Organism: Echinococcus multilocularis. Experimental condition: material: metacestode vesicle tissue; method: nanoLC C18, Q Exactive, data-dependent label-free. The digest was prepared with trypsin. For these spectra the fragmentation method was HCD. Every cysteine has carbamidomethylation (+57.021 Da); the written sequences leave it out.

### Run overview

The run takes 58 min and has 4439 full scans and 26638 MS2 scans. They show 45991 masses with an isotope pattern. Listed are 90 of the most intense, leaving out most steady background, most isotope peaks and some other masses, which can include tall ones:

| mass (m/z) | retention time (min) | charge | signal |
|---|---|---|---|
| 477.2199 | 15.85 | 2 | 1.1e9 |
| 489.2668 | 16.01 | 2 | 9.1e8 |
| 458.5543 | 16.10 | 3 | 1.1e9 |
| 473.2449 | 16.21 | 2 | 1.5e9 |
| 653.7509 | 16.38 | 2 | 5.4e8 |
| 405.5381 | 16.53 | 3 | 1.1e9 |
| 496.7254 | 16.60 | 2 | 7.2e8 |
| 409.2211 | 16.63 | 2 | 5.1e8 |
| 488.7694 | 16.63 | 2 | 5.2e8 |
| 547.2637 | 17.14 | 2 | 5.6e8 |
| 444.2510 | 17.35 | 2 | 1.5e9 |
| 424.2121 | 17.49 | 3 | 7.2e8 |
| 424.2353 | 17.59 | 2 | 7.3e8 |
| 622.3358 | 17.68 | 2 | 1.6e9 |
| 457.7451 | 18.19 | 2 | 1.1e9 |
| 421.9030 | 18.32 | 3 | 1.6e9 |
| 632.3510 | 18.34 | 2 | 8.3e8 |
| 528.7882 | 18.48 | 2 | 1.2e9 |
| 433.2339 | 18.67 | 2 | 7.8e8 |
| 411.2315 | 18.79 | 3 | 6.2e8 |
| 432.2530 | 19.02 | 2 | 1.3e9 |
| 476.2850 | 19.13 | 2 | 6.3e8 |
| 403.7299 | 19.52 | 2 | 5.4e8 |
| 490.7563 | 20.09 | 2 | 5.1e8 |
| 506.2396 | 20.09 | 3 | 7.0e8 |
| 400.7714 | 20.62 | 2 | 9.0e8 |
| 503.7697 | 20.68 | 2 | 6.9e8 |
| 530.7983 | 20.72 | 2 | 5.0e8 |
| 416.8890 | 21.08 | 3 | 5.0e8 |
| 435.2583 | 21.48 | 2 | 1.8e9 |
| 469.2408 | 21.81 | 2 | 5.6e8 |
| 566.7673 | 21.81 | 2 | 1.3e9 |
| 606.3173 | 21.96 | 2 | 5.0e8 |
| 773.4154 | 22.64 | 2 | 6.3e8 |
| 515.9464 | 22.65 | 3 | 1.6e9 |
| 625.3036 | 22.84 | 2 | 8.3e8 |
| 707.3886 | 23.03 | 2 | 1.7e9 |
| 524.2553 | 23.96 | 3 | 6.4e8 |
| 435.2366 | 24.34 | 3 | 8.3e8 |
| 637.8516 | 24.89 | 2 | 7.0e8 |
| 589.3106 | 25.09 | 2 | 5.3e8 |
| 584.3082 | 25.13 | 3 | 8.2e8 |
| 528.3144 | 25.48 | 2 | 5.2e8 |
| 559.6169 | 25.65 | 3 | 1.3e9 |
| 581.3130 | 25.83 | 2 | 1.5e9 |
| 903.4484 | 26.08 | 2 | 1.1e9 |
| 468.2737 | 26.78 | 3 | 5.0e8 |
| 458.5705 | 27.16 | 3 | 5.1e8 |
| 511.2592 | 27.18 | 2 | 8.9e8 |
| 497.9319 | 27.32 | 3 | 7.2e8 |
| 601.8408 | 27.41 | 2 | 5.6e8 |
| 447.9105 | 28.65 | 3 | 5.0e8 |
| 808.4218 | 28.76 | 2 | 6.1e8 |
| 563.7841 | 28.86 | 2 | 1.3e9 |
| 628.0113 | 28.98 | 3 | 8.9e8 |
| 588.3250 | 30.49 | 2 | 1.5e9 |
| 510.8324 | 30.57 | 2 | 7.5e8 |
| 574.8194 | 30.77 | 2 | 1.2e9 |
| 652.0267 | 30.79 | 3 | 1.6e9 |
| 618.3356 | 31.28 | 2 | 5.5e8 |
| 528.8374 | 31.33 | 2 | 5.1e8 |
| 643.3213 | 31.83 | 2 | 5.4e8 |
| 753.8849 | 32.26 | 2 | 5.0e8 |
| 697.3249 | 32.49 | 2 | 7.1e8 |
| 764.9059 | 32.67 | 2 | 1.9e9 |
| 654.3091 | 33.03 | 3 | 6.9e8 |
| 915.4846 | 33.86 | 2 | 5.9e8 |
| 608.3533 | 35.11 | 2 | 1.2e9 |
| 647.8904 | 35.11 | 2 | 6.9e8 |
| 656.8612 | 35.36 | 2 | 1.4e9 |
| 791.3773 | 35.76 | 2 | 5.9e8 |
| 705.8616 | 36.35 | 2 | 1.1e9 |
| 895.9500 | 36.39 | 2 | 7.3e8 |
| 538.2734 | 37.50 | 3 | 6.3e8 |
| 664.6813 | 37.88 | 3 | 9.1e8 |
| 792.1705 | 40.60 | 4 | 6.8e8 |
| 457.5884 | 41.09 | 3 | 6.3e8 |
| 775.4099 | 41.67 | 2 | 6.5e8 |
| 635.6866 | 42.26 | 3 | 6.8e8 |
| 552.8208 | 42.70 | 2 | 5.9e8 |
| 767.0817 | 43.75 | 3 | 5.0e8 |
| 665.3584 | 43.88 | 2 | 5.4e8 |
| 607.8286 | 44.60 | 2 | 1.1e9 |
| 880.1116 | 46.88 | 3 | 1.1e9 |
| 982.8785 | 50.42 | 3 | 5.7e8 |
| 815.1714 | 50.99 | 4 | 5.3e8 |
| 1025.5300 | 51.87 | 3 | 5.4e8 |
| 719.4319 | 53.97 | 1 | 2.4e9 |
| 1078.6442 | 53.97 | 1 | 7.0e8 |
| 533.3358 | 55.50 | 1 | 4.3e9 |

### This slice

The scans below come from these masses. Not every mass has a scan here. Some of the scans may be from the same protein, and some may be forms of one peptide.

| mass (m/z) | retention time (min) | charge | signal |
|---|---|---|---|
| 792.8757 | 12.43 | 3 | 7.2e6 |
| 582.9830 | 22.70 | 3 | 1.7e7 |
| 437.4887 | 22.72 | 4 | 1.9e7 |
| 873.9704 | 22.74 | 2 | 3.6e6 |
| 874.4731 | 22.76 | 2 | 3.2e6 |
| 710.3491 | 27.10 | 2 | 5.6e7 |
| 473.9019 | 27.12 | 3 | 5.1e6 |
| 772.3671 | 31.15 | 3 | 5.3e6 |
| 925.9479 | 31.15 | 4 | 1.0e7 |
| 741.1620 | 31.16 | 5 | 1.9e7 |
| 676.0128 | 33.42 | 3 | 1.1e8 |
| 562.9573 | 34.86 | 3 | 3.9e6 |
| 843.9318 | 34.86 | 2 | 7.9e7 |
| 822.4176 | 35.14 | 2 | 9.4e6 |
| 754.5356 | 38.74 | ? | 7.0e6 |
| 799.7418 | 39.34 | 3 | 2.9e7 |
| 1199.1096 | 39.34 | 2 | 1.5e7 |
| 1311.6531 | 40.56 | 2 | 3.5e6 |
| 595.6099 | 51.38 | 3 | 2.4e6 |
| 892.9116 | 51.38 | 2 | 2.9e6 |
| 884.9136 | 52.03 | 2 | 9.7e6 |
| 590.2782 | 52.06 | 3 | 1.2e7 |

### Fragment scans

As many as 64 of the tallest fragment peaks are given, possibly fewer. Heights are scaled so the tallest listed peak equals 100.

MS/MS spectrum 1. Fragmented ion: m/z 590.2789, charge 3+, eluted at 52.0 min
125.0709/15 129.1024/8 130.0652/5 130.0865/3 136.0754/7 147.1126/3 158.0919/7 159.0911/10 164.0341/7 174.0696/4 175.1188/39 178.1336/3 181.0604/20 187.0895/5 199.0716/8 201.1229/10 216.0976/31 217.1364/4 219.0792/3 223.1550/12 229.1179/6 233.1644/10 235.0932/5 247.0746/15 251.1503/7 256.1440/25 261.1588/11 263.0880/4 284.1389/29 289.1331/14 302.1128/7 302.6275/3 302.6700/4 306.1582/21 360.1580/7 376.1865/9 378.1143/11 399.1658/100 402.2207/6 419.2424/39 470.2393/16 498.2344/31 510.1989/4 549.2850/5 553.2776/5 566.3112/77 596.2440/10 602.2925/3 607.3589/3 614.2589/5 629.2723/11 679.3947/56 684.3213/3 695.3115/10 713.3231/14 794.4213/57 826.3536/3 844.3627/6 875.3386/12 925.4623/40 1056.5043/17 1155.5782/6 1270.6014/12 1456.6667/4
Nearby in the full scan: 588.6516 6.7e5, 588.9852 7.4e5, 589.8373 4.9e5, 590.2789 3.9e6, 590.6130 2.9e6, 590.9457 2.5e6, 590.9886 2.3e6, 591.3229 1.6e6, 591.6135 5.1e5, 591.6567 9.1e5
Peptide matches:
- SQPWDVMMDLFLMR - 99%
Peak identities: 399.1658 int PWD | 566.3112 y4 | 794.4213 y6 | 679.3947 y5 | 925.4623 y7 | 175.1188 y1 | 419.2424 y3 | 216.0976 b2 | 498.2344 int PWDV | 284.1389 int PW | 256.1440 int PW-CO | 306.1582 y2 | 1056.5043 y8 | 247.0746 int MD | 289.1331 y2-NH3 | 713.3231 b6 | 1270.6014 y10 | 629.2723 int PWDVM | 378.1143 int MMD | 261.1588 int LF | 159.0911 immonium W | 233.1644 int LF-CO | 695.3115 b6-H2O | 201.1229 int DL-CO | 596.2440 b5-H2O | 376.1865 int DLF | 199.0716 b2-NH3 | 158.0919 y1-NH3 | 302.1128 int WD | 360.1580 int MDL | 229.1179 int DL | 402.2207 y3-NH3 | 1155.5782 y9 | 844.3627 b7 | 549.2850 y4-NH3 | 614.2589 b5 | 235.0932 int MM-CO | 263.0880 int MM | 1456.6667 y11 | 219.0792 int MD-CO | 826.3536 b7-H2O

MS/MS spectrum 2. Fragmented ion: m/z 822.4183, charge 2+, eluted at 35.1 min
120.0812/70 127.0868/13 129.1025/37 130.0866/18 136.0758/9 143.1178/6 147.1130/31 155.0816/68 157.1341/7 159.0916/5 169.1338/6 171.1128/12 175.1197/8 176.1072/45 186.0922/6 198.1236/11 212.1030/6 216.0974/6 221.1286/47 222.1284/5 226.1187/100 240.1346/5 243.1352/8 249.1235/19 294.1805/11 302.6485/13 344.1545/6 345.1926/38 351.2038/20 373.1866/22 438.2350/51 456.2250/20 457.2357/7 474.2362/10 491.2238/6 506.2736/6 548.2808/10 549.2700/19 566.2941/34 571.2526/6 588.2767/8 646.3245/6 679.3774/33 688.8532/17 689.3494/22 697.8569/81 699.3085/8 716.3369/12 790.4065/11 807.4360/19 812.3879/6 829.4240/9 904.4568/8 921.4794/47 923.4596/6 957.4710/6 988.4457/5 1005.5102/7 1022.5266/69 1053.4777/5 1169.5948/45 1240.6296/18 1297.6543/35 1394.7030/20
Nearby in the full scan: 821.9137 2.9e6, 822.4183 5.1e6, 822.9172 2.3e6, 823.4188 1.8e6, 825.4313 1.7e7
Peptide matches:
- FTPGAFTNQIQSGFK as its M+1 isotope - 99%
Peak identities: 226.1187 int PGA | 697.8569 y13++ | 120.0812 immonium F | 1022.5266 y9 | 155.0816 int PG | 438.2350 y4 | 221.1286 a2 | 921.4794 y8 | 1169.5948 y10 | 129.1025 y1-H2O | 1297.6543 y12 | 566.2941 y5 | 679.3774 y6 | 147.1130 y1 | 373.1866 int PGAF | 689.3494 y13-NH3++ | 456.2250 b5-H2O | 1394.7030 y13 | 351.2038 y3 | 549.2700 y5-NH3 | 807.4360 y7 | 249.1235 b2 | 1240.6296 y11 | 130.0866 y1-NH3 | 688.8532 y13-H2O++ | 127.0868 int PG-CO | 294.1805 y2 | 790.4065 y7-NH3 | 474.2362 b5 | 548.2808 y5-H2O | 904.4568 y8-NH3 | 588.2767 int PGAFTN | 216.0974 int TN | 491.2238 int FTNQ | 344.1545 int TNQ

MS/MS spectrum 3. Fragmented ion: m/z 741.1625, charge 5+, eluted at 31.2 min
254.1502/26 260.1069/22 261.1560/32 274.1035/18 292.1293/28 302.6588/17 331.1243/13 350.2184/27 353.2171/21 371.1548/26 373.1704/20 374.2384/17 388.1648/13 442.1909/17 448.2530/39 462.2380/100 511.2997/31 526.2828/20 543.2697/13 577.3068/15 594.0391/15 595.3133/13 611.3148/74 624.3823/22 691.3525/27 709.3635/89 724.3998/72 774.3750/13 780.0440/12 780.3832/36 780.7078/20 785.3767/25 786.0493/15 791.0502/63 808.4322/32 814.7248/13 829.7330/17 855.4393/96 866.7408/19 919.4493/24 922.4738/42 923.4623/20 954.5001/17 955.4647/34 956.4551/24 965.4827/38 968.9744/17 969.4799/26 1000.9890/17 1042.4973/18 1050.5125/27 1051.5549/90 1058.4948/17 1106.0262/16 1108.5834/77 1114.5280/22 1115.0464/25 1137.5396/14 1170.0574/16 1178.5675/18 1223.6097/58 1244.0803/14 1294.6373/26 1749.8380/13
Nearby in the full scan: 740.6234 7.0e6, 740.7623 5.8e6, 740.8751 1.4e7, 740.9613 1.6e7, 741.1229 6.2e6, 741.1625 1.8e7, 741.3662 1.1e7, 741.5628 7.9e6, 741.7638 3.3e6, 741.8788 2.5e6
Peptide matches:
- VHLGSTNVNYQMQQYVYDRNDEGNHIIHLNK as its M+2 isotope - 98%
Peak identities: 709.3635 b7 | 922.4738 b9 | 808.4322 b8 | 261.1560 y2 | 511.2997 y4 | 1050.5125 y17++ | 691.3525 b7-H2O | 350.2184 b3 | 969.4799 y16++ M+1 | 919.4493 y15++ | 1114.5280 y18++ | 624.3823 y5 | 1178.5675 y19++ | 829.7330 y20+++ | 968.9744 y16++ | 374.2384 y3 | 1106.0262 y18-NH3++ | 1170.0574 y19-NH3++ | 786.0493 y19+++ | 577.3068 b6-H2O | 1244.0803 y20++ | 543.2697 b10++ | 595.3133 b6 | 388.1648 int QMQ

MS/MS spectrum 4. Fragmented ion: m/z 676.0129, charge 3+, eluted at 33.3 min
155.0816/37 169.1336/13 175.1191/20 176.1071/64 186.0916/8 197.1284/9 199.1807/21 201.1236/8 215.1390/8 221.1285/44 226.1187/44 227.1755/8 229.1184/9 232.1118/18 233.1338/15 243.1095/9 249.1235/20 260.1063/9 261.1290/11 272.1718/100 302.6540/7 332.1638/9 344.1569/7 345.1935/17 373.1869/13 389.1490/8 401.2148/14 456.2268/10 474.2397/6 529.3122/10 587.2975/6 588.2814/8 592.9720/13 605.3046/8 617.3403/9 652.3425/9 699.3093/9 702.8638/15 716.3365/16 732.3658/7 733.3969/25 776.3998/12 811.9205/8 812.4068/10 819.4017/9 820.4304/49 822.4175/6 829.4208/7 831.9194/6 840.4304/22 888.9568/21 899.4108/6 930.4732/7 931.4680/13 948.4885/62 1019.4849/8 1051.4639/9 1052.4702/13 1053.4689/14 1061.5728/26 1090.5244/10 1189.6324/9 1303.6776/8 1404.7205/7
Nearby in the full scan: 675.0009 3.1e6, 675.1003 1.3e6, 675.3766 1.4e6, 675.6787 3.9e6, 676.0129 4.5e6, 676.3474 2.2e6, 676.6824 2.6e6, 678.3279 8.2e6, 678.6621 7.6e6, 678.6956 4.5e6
Peptide matches:
- FTPGAFTNQIQSGFKEPR as its M+1 isotope - 99%
Peak identities: 272.1718 y2 | 948.4885 y8 | 820.4304 y7 | 221.1285 a2 | 226.1187 int PGA | 155.0816 int PG | 1061.5728 y9 | 733.3969 y6 | 840.4304 y15++ | 888.9568 y16++ | 175.1191 y1 | 249.1235 b2 | 702.8638 y12++ | 401.2148 y3 | 592.9720 y16+++ | 373.1869 int PGAF | 931.4680 y8-NH3 | 776.3998 y13++ | 456.2268 b5-H2O | 529.3122 y4 | 1189.6324 y10 | 652.3425 y11++ | 243.1095 int NQ | 1303.6776 y11 | 811.9205 y14++ | 588.2814 int PGAFTN | 930.4732 y8-H2O | 344.1569 int TNQ | 1404.7205 y12 | 831.9194 y15-NH3++ | 474.2397 b5

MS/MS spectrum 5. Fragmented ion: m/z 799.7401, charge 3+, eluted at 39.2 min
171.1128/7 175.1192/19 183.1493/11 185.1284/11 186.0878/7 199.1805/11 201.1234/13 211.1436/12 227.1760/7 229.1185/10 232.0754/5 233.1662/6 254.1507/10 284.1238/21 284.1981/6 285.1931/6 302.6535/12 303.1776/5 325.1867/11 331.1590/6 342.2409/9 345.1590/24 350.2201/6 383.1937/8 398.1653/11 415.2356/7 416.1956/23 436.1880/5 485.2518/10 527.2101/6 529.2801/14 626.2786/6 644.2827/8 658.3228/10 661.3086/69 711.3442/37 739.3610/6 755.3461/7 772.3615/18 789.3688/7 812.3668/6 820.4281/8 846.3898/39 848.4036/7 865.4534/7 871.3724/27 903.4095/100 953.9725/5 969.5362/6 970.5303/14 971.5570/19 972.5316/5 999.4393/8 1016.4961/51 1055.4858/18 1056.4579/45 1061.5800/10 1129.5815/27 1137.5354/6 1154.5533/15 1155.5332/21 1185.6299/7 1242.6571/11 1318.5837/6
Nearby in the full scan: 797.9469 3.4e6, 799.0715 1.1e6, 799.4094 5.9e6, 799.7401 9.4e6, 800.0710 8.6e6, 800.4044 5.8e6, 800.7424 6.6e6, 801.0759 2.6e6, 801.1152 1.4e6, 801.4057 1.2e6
Peptide matches:
- AICAIENPADVIIIGGQPTCQR as its M+1 isotope - 99%
Peak identities: 903.4095 y8 | 661.3086 y5 | 1016.4961 y9 | 846.3898 y7 | 1129.5815 y10 | 345.1590 b3 | 416.1956 b4 | 284.1238 int PAD | 175.1192 y1 | 1055.4858 b10 | 772.3615 b7 | 1154.5533 b11 | 529.2801 b5 | 1242.6571 y11 | 199.1805 int II-CO | 185.1284 b2 | 398.1653 int NPAD | 658.3228 b6 | 383.1937 int PADV | 644.2827 y5-NH3 | 755.3461 b7-NH3 | 186.0878 int GQ | 789.3688 y6 | 171.1128 int IG | 227.1760 int II | 284.1981 int IIG | 331.1590 y5++ | 1137.5354 b11-NH3 | 303.1776 y2 | 232.0754 int CA

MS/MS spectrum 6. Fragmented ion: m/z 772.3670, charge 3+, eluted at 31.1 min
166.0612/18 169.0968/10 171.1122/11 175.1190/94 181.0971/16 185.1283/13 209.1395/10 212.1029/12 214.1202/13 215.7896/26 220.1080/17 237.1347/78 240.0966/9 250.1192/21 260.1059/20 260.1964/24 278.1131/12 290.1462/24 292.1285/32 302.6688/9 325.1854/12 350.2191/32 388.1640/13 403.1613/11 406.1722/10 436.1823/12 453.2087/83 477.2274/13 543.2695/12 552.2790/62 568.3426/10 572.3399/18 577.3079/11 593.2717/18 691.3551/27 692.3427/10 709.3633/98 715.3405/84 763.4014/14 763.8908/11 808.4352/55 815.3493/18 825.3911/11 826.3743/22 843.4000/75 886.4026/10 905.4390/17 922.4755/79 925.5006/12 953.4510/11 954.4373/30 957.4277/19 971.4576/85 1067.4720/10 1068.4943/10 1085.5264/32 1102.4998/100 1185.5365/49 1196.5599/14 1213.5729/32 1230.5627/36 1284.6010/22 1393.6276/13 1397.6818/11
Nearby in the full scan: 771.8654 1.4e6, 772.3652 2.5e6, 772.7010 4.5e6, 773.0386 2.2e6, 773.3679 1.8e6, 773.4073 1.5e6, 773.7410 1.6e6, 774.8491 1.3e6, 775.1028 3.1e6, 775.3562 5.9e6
Peptide matches:
- VHLGSTNVNYQMQQYVYDR - 99%
Peak identities: 1102.4998 y8 | 709.3633 b7 | 175.1190 y1 | 971.4576 y7 | 715.3405 y5 | 453.2087 y3 | 922.4755 b9 | 237.1347 b2 | 843.4000 y6 | 552.2790 y4 | 808.4352 b8 | 1230.5627 y9 | 350.2191 b3 | 292.1285 int YQ | 954.4373 y7-NH3 | 691.3551 b7-H2O | 290.1462 y2 | 826.3743 y6-NH3 | 250.1192 int NY-CO | 260.1059 int QM | 1196.5599 b11-NH3 | 1393.6276 y10 | 214.1202 int NV | 388.1640 int QMQ | 477.2274 y7-H2O++ | 543.2695 b10++ | 436.1823 y3-NH3 | 278.1131 int NY | 171.1122 int LG | 577.3079 b6-H2O | 825.3911 y6-H2O | 953.4510 y7-H2O | 692.3427 b7-NH3 | 209.1395 a2 | 406.1722 int NYQ

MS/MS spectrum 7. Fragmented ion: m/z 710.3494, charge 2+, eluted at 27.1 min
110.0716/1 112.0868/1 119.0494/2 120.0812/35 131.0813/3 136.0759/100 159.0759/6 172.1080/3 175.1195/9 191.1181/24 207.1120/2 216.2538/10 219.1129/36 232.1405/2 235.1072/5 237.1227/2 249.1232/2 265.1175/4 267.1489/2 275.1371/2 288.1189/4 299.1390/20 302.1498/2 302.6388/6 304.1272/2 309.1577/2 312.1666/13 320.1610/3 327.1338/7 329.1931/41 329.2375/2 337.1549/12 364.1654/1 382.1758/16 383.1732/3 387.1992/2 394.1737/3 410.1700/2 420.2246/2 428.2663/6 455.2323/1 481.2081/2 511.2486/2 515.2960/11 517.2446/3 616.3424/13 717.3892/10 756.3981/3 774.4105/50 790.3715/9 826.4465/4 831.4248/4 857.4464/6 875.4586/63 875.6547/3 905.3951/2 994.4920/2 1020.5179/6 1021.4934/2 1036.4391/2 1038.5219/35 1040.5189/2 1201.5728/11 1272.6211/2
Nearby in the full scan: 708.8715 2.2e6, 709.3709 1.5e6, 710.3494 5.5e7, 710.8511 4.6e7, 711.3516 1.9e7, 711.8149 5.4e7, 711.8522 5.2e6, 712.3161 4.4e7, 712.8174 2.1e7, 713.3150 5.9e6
Peptide matches:
- FAYYTGTTSVPGR - 99%
Peak identities: 136.0759 immonium Y | 875.4586 y9 | 774.4105 y8 | 329.1931 y3 | 219.1129 b2 | 1038.5219 y10 | 120.0812 immonium F | 191.1181 a2 | 299.1390 int YY-CO | 382.1758 b3 | 616.3424 y6 | 312.1666 y3-NH3 | 515.2960 y5 | 717.3892 y7 | 175.1195 y1 | 327.1338 int YY | 1020.5179 y10-H2O | 857.4464 y9-H2O | 428.2663 y4 | 159.0759 int TG | 235.1072 int AY | 265.1175 int YT | 756.3981 y8-H2O | 131.0813 int TG-CO | 237.1227 int YT-CO | 511.2486 y10-NH3++ | 1021.4934 y10-NH3 | 207.1120 int AY-CO | 232.1405 y2 | 1272.6211 y12 | 364.1654 b3-H2O | 112.0868 immonium R-NH3

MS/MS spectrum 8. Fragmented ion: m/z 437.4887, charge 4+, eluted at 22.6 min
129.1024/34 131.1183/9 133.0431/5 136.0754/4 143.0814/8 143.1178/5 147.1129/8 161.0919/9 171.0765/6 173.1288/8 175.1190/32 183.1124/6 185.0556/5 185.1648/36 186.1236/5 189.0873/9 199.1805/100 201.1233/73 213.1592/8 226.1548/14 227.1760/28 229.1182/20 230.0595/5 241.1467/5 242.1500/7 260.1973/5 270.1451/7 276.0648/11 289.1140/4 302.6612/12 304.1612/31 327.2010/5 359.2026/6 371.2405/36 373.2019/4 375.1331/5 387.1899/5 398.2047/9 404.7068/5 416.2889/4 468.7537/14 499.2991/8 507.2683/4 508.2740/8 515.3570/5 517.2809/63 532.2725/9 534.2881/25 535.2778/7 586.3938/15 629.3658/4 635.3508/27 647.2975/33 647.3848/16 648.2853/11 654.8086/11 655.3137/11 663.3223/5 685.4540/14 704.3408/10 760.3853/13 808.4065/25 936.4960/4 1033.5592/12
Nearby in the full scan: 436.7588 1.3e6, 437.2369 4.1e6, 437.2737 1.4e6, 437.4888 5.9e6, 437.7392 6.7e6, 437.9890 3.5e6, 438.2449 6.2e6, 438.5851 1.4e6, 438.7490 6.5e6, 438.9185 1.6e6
Peptide matches:
- LLIVCDPKGDHQPVR - 99%
Peak identities: 199.1805 a2 | 517.2809 y9++ | 371.2405 y3 | 175.1190 y1 | 227.1760 b2 | 808.4065 y7 | 468.7537 y8++ | 1033.5592 y9 | 655.3137 y11++ M+1 | 654.8086 y11++ | 704.3408 y12++ | 398.2047 int DPKG | 508.2740 y9-H2O++ | 499.2991 y4 | 375.1331 int VCD | 663.3223 int PKGDHQ | 186.1236 y3++ | 404.7068 y7++ | 133.0431 immonium C(cam) | 936.4960 y8

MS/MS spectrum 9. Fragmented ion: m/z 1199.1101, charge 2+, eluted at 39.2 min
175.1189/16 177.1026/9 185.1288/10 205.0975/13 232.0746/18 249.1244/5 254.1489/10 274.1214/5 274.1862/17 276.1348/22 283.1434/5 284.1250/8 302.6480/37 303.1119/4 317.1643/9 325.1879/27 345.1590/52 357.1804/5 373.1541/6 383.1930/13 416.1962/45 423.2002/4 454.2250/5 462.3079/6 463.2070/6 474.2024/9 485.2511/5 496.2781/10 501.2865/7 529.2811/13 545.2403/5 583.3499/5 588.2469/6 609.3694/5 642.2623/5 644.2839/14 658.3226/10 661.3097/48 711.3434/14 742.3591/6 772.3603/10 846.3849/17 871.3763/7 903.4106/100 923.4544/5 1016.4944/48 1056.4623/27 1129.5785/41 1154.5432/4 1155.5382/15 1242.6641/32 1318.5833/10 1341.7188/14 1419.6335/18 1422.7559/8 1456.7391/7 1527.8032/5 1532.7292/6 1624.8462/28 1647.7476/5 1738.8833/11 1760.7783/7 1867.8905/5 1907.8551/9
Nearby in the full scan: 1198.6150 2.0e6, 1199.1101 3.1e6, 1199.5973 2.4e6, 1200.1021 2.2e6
Peptide matches:
- AICAIENPADVIIIGGQPTCQR as its M+1 isotope - 99%
Peak identities: 903.4106 y8 | 345.1590 b3 | 661.3097 y5 | 1016.4944 y9 | 416.1962 b4 | 1129.5785 y10 | 1242.6641 y11 | 1624.8462 y15 | 232.0746 int CA | 846.3849 y7 | 175.1189 y1 | 1155.5382 b11 M+1 | 1341.7188 y12 | 644.2839 y5-NH3 | 383.1930 int PADV | 529.2811 b5 | 1738.8833 y16 | 185.1288 b2 | 496.2781 int PADVI | 658.3226 b6 | 772.3603 b7 | 474.2024 int CAIE | 317.1643 a3 | 284.1250 int PAD | 1456.7391 y13 | 501.2865 a5 | 463.2070 y3 | 274.1214 int IC | 1527.8032 y14 | 1154.5432 b11

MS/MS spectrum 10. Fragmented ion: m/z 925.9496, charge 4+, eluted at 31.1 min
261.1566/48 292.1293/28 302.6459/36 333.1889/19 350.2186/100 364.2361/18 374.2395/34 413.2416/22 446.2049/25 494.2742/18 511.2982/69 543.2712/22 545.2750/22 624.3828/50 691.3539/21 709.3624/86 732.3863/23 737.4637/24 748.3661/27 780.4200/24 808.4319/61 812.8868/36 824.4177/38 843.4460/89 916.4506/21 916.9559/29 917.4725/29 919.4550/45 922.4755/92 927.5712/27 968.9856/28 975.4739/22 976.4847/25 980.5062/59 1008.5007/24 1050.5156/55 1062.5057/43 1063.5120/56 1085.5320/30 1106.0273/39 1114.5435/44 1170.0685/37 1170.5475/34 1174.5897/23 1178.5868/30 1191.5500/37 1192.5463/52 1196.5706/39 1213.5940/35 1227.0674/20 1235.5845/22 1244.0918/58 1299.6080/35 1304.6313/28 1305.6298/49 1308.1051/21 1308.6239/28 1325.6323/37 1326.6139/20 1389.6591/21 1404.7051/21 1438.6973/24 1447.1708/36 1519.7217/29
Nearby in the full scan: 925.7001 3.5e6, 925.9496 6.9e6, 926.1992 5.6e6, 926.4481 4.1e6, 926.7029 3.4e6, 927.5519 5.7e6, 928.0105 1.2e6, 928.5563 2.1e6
Peptide matches:
- VHLGSTNVNYQMQQYVYDRNDEGNHIIHLNK as its M+1 isotope - 99%
Peak identities: 350.2186 b3 | 922.4755 b9 | 709.3624 b7 | 511.2982 y4 | 808.4319 b8 | 1244.0918 y20++ | 1050.5156 y17++ | 624.3828 y5 | 261.1566 y2 | 919.4550 y15++ | 1114.5435 y18++ | 1106.0273 y18-NH3++ | 1196.5706 b11-NH3 | 1170.0685 y19-NH3++ | 1213.5940 b11 | 1299.6080 y21-NH3++ | 374.2395 y3 | 1085.5320 b10 | 1178.5868 y19++ | 968.9856 y16++ | 292.1293 int YQ | 737.4637 y6 | 543.2712 b10++ | 1235.5845 y20-NH3++ | 1389.6591 y22++ | 691.3539 b7-H2O | 1326.6139 b12-H2O | 364.2361 int HII | 494.2742 b5

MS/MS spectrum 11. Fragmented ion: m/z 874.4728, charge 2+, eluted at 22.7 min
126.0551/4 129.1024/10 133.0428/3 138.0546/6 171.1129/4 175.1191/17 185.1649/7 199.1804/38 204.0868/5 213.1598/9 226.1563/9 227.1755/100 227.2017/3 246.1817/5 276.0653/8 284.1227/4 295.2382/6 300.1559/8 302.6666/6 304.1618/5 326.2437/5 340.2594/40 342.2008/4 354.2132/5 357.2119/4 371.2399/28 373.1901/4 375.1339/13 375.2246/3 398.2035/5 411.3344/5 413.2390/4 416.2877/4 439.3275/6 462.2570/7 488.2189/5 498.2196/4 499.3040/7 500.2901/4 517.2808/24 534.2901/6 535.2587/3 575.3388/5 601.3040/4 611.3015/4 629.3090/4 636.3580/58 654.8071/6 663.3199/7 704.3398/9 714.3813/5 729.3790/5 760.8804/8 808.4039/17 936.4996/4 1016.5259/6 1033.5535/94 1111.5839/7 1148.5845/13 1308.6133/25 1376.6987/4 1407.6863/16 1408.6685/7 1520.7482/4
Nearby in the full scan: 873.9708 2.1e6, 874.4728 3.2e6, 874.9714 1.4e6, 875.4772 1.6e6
Peptide matches:
- LLIVCDPKGDHQPVR as its M+1 isotope - 99%
Peak identities: 227.1755 b2 | 1033.5535 y9 | 636.3580 y5 | 340.2594 b3 | 199.1804 a2 | 371.2399 y3 | 1308.6133 y11 | 517.2808 y9++ | 808.4039 y7 | 175.1191 y1 | 1407.6863 y12 | 1148.5845 y10 | 375.1339 int VCD | 704.3398 y12++ | 226.1563 int PK | 213.1598 int IV | 276.0653 int CD | 760.8804 y13++ | 185.1649 int IV-CO | 663.3199 int PKGDHQ | 499.3040 y4 | 1111.5839 b10 | 439.3275 b4 | 1016.5259 y9-NH3 | 654.8071 y11++ | 326.2437 int LIV | 354.2132 y3-NH3 | 398.2035 int DPKG | 488.2189 int IVCD | 411.3344 a4 | 714.3813 b6 | 373.1901 int IVC | 936.4996 y8 | 1376.6987 b12 | 1520.7482 y13 | 133.0428 immonium C(cam) | 535.2587 int PKGDH

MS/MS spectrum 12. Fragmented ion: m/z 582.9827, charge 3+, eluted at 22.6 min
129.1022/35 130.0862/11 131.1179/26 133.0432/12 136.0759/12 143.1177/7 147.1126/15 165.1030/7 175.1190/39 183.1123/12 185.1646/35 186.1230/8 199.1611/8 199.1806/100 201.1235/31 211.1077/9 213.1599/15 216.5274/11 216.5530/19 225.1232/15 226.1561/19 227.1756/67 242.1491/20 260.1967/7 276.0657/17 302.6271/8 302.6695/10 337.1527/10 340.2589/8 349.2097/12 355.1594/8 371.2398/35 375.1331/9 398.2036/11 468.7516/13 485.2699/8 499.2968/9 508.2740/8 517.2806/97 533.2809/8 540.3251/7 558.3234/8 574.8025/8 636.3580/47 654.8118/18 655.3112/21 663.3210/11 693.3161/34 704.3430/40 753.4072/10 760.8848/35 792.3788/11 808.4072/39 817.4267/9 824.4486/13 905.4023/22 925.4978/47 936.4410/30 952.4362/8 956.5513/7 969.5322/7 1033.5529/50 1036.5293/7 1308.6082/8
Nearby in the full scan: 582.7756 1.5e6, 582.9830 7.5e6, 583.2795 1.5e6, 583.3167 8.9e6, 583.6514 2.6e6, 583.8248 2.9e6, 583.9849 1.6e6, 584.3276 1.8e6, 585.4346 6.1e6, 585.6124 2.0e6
Same neutral mass as scan 8, at another charge and at about the same time. Recurring here: that scan's y3++, y4, y7, y8++, y9, y9++, y11++ and y12++.
Peptide matches:
- LLIVCDPKGDHQPVR - 99%
Peak identities: 199.1806 a2 | 517.2806 y9++ | 227.1756 b2 | 1033.5529 y9 | 636.3580 y5 | 704.3430 y12++ | 808.4072 y7 | 175.1190 y1 | 760.8848 y13++ | 185.1646 int IV-CO | 371.2398 y3 | 655.3112 y11++ M+1 | 226.1561 int PK | 654.8118 y11++ | 276.0657 int CD | 213.1599 int IV | 468.7516 y8++ | 133.0432 immonium C(cam) | 663.3210 int PKGDHQ | 398.2036 int DPKG | 817.4267 y14++ | 375.1331 int VCD | 499.2968 y4 | 508.2740 y9-H2O++ | 340.2589 b3 | 1308.6082 y11 | 186.1230 y3++

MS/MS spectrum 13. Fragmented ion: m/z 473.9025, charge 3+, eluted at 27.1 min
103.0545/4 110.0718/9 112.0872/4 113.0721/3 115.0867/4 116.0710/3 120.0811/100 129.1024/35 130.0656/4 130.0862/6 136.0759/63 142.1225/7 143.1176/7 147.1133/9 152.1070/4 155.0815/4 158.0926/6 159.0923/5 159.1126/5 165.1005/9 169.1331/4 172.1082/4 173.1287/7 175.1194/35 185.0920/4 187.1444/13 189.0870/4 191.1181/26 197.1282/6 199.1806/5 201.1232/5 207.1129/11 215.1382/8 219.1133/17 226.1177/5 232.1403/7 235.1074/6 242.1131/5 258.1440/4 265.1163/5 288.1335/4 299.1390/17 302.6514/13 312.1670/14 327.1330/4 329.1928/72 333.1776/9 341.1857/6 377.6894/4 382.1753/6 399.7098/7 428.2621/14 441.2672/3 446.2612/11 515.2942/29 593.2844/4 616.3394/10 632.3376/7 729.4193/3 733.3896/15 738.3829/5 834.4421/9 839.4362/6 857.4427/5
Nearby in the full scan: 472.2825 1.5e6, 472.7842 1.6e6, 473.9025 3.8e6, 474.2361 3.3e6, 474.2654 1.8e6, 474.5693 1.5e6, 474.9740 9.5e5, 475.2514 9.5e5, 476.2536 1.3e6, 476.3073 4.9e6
Same neutral mass as scan 7, in a different charge state and at about the same time. The peaks in common include scan 7's b2, b3, y1, y2, y3, y4, y5 and y6.
Peptide matches:
- FAYYTGTTSVPGR - 99%
Peak identities: 120.0811 immonium F | 329.1928 y3 | 136.0759 immonium Y | 175.1194 y1 | 515.2942 y5 | 191.1181 a2 | 219.1133 b2 | 299.1390 int YY-CO | 312.1670 y3-NH3 | 428.2621 y4 | 207.1129 int AY-CO | 616.3394 y6 | 165.1005 y3++ | 232.1403 y2 | 158.0926 y1-NH3 | 235.1074 int AY | 197.1282 int VP | 382.1753 b3 | 265.1163 int YT | 857.4427 y9-H2O | 169.1331 int VP-CO | 155.0815 int PG | 327.1330 int YY | 112.0872 immonium R-NH3 | 189.0870 int TS
Probable second peptide in the scan: LTTWLGEK, charge 2, m/z 474.26; its peaks: 147.1133 y1 | 215.1382 b2 | 333.1776 y3 | 446.2612 y4 | 632.3376 y5 | 733.3896 y6 | 834.4421 y7

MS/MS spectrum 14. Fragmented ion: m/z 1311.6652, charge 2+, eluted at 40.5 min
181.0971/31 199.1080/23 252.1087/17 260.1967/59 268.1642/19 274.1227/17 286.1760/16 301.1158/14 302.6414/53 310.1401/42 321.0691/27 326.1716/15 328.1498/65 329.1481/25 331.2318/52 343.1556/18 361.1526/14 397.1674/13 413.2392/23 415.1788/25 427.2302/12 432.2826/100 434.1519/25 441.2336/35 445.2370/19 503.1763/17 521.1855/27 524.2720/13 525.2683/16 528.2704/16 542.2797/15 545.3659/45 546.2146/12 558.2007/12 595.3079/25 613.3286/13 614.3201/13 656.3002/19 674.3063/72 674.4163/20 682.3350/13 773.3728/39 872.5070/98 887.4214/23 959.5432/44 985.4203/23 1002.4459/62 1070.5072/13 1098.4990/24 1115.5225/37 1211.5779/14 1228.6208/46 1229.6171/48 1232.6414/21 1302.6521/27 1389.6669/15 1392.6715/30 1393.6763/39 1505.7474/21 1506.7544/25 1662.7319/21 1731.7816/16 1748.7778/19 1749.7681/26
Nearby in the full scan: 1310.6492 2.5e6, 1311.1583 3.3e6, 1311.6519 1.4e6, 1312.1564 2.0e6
Peptide matches: not identified

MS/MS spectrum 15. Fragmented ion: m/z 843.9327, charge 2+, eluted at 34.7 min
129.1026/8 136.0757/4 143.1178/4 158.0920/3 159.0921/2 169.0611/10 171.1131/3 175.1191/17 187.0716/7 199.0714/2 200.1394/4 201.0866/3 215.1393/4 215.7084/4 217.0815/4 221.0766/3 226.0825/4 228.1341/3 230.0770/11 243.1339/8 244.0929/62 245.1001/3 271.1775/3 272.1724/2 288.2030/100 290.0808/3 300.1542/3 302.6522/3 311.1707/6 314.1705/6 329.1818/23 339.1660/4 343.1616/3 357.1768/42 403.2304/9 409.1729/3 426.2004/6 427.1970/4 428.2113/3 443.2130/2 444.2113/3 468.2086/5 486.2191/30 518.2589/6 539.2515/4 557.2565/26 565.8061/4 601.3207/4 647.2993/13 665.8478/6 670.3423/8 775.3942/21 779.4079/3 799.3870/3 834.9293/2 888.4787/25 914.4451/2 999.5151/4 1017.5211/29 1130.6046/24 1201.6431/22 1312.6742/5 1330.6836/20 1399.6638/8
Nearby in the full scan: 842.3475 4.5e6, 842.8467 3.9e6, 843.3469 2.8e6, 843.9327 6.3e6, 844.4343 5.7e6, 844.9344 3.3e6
Peptide matches:
- [Acetyl]-SGGIEALELKEDDIR - 99%
Peak identities: 288.2030 y2 | 244.0929 b3 | 357.1768 b4 | 486.2191 b5 | 1017.5211 y8 | 557.2565 b6 | 888.4787 y7 | 1130.6046 y9 | 329.1818 a4 | 1201.6431 y10 | 775.3942 y6 | 1330.6836 y11 | 175.1191 y1 | 647.2993 y5 | 169.0611 b2-H2O | 403.2304 y3 | 670.3423 b7 | 1399.6638 b13 | 243.1339 int IE | 187.0716 b2 | 665.8478 y11++ | 518.2589 y4 | 314.1705 int IEA | 1312.6742 y11-H2O | 468.2086 b5-H2O | 999.5151 y8-H2O | 226.0825 b3-H2O | 539.2515 b6-H2O | 601.3207 y10++ | 143.1178 int GI-CO | 339.1660 b4-H2O | 215.1393 int IE-CO | 565.8061 y9++ | 228.1341 int GGI | 779.4079 y14++ | 799.3870 b8 | 271.1775 y2-NH3 | 171.1131 int GI | 300.1542 int GIE | 158.0920 y1-NH3 | 201.0866 int EA | 443.2130 int EALE | 834.9293 parent-H2O++

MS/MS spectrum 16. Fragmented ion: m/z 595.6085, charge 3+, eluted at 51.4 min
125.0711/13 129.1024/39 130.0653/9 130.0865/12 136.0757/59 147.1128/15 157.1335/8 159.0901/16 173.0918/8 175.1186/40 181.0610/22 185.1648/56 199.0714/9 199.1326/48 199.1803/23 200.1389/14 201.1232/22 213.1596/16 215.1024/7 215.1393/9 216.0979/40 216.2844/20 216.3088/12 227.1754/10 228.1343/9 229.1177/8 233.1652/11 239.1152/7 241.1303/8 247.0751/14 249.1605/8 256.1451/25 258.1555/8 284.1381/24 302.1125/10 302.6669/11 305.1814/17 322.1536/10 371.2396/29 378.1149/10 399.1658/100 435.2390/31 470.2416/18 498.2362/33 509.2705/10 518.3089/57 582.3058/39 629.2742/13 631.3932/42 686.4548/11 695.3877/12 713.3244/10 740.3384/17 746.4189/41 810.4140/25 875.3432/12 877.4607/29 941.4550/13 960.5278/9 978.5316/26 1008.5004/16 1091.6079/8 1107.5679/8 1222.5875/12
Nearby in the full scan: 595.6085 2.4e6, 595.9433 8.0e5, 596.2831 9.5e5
Against scan 1, the neutral mass is about 15.99 Da heavier. Recurring here: scan 1's b2, b6 and y1. Moved by the same mass: that scan's y2 to 322.1536, y3 to 435.2390, y4 to 582.3058, y5 to 695.3877, y6 to 810.4140.
Peptide matches:
- SQPWDVMMDLFLM[Oxidation]R - 99%
Peak identities: 518.3089 y4-CH4SO | 631.3932 y5-CH4SO | 746.4189 y6-CH4SO | 175.1186 y1 | 216.0979 b2 | 582.3058 y4 | 435.2390 y3 | 877.4607 y7-CH4SO | 371.2396 y3-CH4SO | 810.4140 y6 | 159.0901 immonium W | 1008.5004 y8-CH4SO | 941.4550 y7 | 695.3877 y5 | 1222.5875 y10-CH4SO | 713.3244 b6 | 322.1536 y2 | 199.0714 b2-NH3 | 258.1555 y2-CH4SO | 1107.5679 y9-CH4SO

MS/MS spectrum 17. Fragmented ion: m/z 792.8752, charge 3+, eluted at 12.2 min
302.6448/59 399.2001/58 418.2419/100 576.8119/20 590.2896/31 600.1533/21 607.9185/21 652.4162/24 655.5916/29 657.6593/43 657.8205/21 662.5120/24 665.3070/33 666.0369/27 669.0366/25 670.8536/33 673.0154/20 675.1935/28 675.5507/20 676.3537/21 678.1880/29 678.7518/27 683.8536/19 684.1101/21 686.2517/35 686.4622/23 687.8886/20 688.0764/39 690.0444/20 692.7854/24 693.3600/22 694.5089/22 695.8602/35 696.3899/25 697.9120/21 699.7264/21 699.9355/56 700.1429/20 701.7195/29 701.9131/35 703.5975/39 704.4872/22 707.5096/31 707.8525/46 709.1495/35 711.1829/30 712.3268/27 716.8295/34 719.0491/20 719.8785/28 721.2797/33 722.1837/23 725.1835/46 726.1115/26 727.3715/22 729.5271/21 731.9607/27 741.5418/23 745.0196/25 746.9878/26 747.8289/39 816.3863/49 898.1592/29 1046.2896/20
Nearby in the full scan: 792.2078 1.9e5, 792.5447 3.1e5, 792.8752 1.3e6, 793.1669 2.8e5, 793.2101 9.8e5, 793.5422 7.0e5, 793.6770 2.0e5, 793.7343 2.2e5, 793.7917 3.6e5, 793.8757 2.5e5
Peptide matches: none found

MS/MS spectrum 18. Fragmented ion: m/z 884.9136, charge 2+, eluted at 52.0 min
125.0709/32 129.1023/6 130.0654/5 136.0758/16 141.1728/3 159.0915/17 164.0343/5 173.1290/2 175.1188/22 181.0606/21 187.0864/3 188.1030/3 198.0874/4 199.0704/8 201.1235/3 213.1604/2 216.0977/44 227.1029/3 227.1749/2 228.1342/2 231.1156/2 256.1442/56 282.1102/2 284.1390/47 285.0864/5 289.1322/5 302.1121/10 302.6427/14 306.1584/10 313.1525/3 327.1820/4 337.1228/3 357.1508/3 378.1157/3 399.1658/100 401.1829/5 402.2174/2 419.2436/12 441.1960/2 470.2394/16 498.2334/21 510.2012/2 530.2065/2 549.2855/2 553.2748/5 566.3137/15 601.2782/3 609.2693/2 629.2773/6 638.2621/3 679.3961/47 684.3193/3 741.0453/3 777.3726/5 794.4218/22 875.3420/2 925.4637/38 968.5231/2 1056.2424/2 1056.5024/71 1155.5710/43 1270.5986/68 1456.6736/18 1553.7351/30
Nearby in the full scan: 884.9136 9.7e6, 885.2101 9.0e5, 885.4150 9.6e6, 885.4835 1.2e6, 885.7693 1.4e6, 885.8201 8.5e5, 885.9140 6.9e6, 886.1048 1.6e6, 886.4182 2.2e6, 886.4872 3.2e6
Same neutral mass as scan 1, in a different charge state and at about the same time. The peaks in common include scan 1's y4, y5, y6, y7, y8, y9, y10 and y11.
Peptide matches:
- SQPWDVMMDLFLMR - 99%
Peak identities: 399.1658 int PWD | 1056.5024 y8 | 1270.5986 y10 | 256.1442 int PW-CO | 284.1390 int PW | 679.3961 y5 | 216.0977 b2 | 1155.5710 y9 | 925.4637 y7 | 1553.7351 y12 | 794.4218 y6 | 175.1188 y1 | 498.2334 int PWDV | 1456.6736 y11 | 159.0915 immonium W | 566.3137 y4 | 419.2436 y3 | 302.1121 int WD | 306.1584 y2 | 199.0704 b2-NH3 | 629.2773 int PWDVM | 777.3726 y12++ | 401.1829 int WDV | 289.1322 y2-NH3 | 198.0874 b2-H2O | 188.1030 a2 | 313.1525 b3 | 378.1157 int MMD | 549.2855 y4-NH3 | 231.1156 int VM | 402.2174 y3-NH3

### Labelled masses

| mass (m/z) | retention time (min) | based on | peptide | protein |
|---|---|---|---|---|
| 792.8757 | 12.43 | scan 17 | unlabelled | - |
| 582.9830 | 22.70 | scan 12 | LLIVCDPKGDHQPVR | Small ribosomal subunit protein uS2 (A0A068Y4E0) |
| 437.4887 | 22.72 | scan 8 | LLIVCDPKGDHQPVR | Small ribosomal subunit protein uS2 (A0A068Y4E0) |
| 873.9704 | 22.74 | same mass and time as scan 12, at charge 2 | LLIVCDPKGDHQPVR | Small ribosomal subunit protein uS2 (A0A068Y4E0) |
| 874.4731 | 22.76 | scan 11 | LLIVCDPKGDHQPVR as its M+1 isotope | Small ribosomal subunit protein uS2 (A0A068Y4E0) |
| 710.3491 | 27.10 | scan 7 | FAYYTGTTSVPGR | Small ribosomal subunit protein uS2 (A0A068Y4E0) |
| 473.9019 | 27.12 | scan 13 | FAYYTGTTSVPGR | Small ribosomal subunit protein uS2 (A0A068Y4E0) |
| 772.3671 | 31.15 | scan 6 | VHLGSTNVNYQMQQYVYDR | Small ribosomal subunit protein uS2 (A0A068Y4E0) |
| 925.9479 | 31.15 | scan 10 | VHLGSTNVNYQMQQYVYDRNDEGNHIIHLNK as its M+1 isotope | Small ribosomal subunit protein uS2 (A0A068Y4E0) |
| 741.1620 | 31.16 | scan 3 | VHLGSTNVNYQMQQYVYDRNDEGNHIIHLNK as its M+2 isotope | Small ribosomal subunit protein uS2 (A0A068Y4E0) |
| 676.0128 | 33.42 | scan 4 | FTPGAFTNQIQSGFKEPR as its M+1 isotope | Small ribosomal subunit protein uS2 (A0A068Y4E0) |
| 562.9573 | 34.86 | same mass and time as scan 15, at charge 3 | [Acetyl]-SGGIEALELKEDDIR | Small ribosomal subunit protein uS2 (A0A068Y4E0) |
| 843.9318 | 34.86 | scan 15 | [Acetyl]-SGGIEALELKEDDIR | Small ribosomal subunit protein uS2 (A0A068Y4E0) |
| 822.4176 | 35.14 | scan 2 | FTPGAFTNQIQSGFK as its M+1 isotope | Small ribosomal subunit protein uS2 (A0A068Y4E0) |
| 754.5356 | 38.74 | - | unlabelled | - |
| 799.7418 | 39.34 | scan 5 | AICAIENPADVIIIGGQPTCQR as its M+1 isotope | Small ribosomal subunit protein uS2 (A0A068Y4E0) |
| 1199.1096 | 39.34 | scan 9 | AICAIENPADVIIIGGQPTCQR as its M+1 isotope | Small ribosomal subunit protein uS2 (A0A068Y4E0) |
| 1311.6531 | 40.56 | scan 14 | unlabelled | - |
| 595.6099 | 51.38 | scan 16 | SQPWDVMMDLFLM[Oxidation]R | Small ribosomal subunit protein uS2 (A0A068Y4E0) |
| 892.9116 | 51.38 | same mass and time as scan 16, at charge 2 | SQPWDVMMDLFLM[Oxidation]R | Small ribosomal subunit protein uS2 (A0A068Y4E0) |
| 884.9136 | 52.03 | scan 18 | SQPWDVMMDLFLMR | Small ribosomal subunit protein uS2 (A0A068Y4E0) |
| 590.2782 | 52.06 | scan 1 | SQPWDVMMDLFLMR | Small ribosomal subunit protein uS2 (A0A068Y4E0) |

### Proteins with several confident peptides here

- Scans 1, 2, 3, 4, 5, 6, 7, 8, 9, 10, 11, 12, 13, 15, 16 and 18: 9 peptides of Small ribosomal subunit protein uS2 (EmuJ_000720100, A0A068Y4E0). These scans cover residues 2-16, 23-53, 64-85, 90-135 and 195-208 of its 277 residues.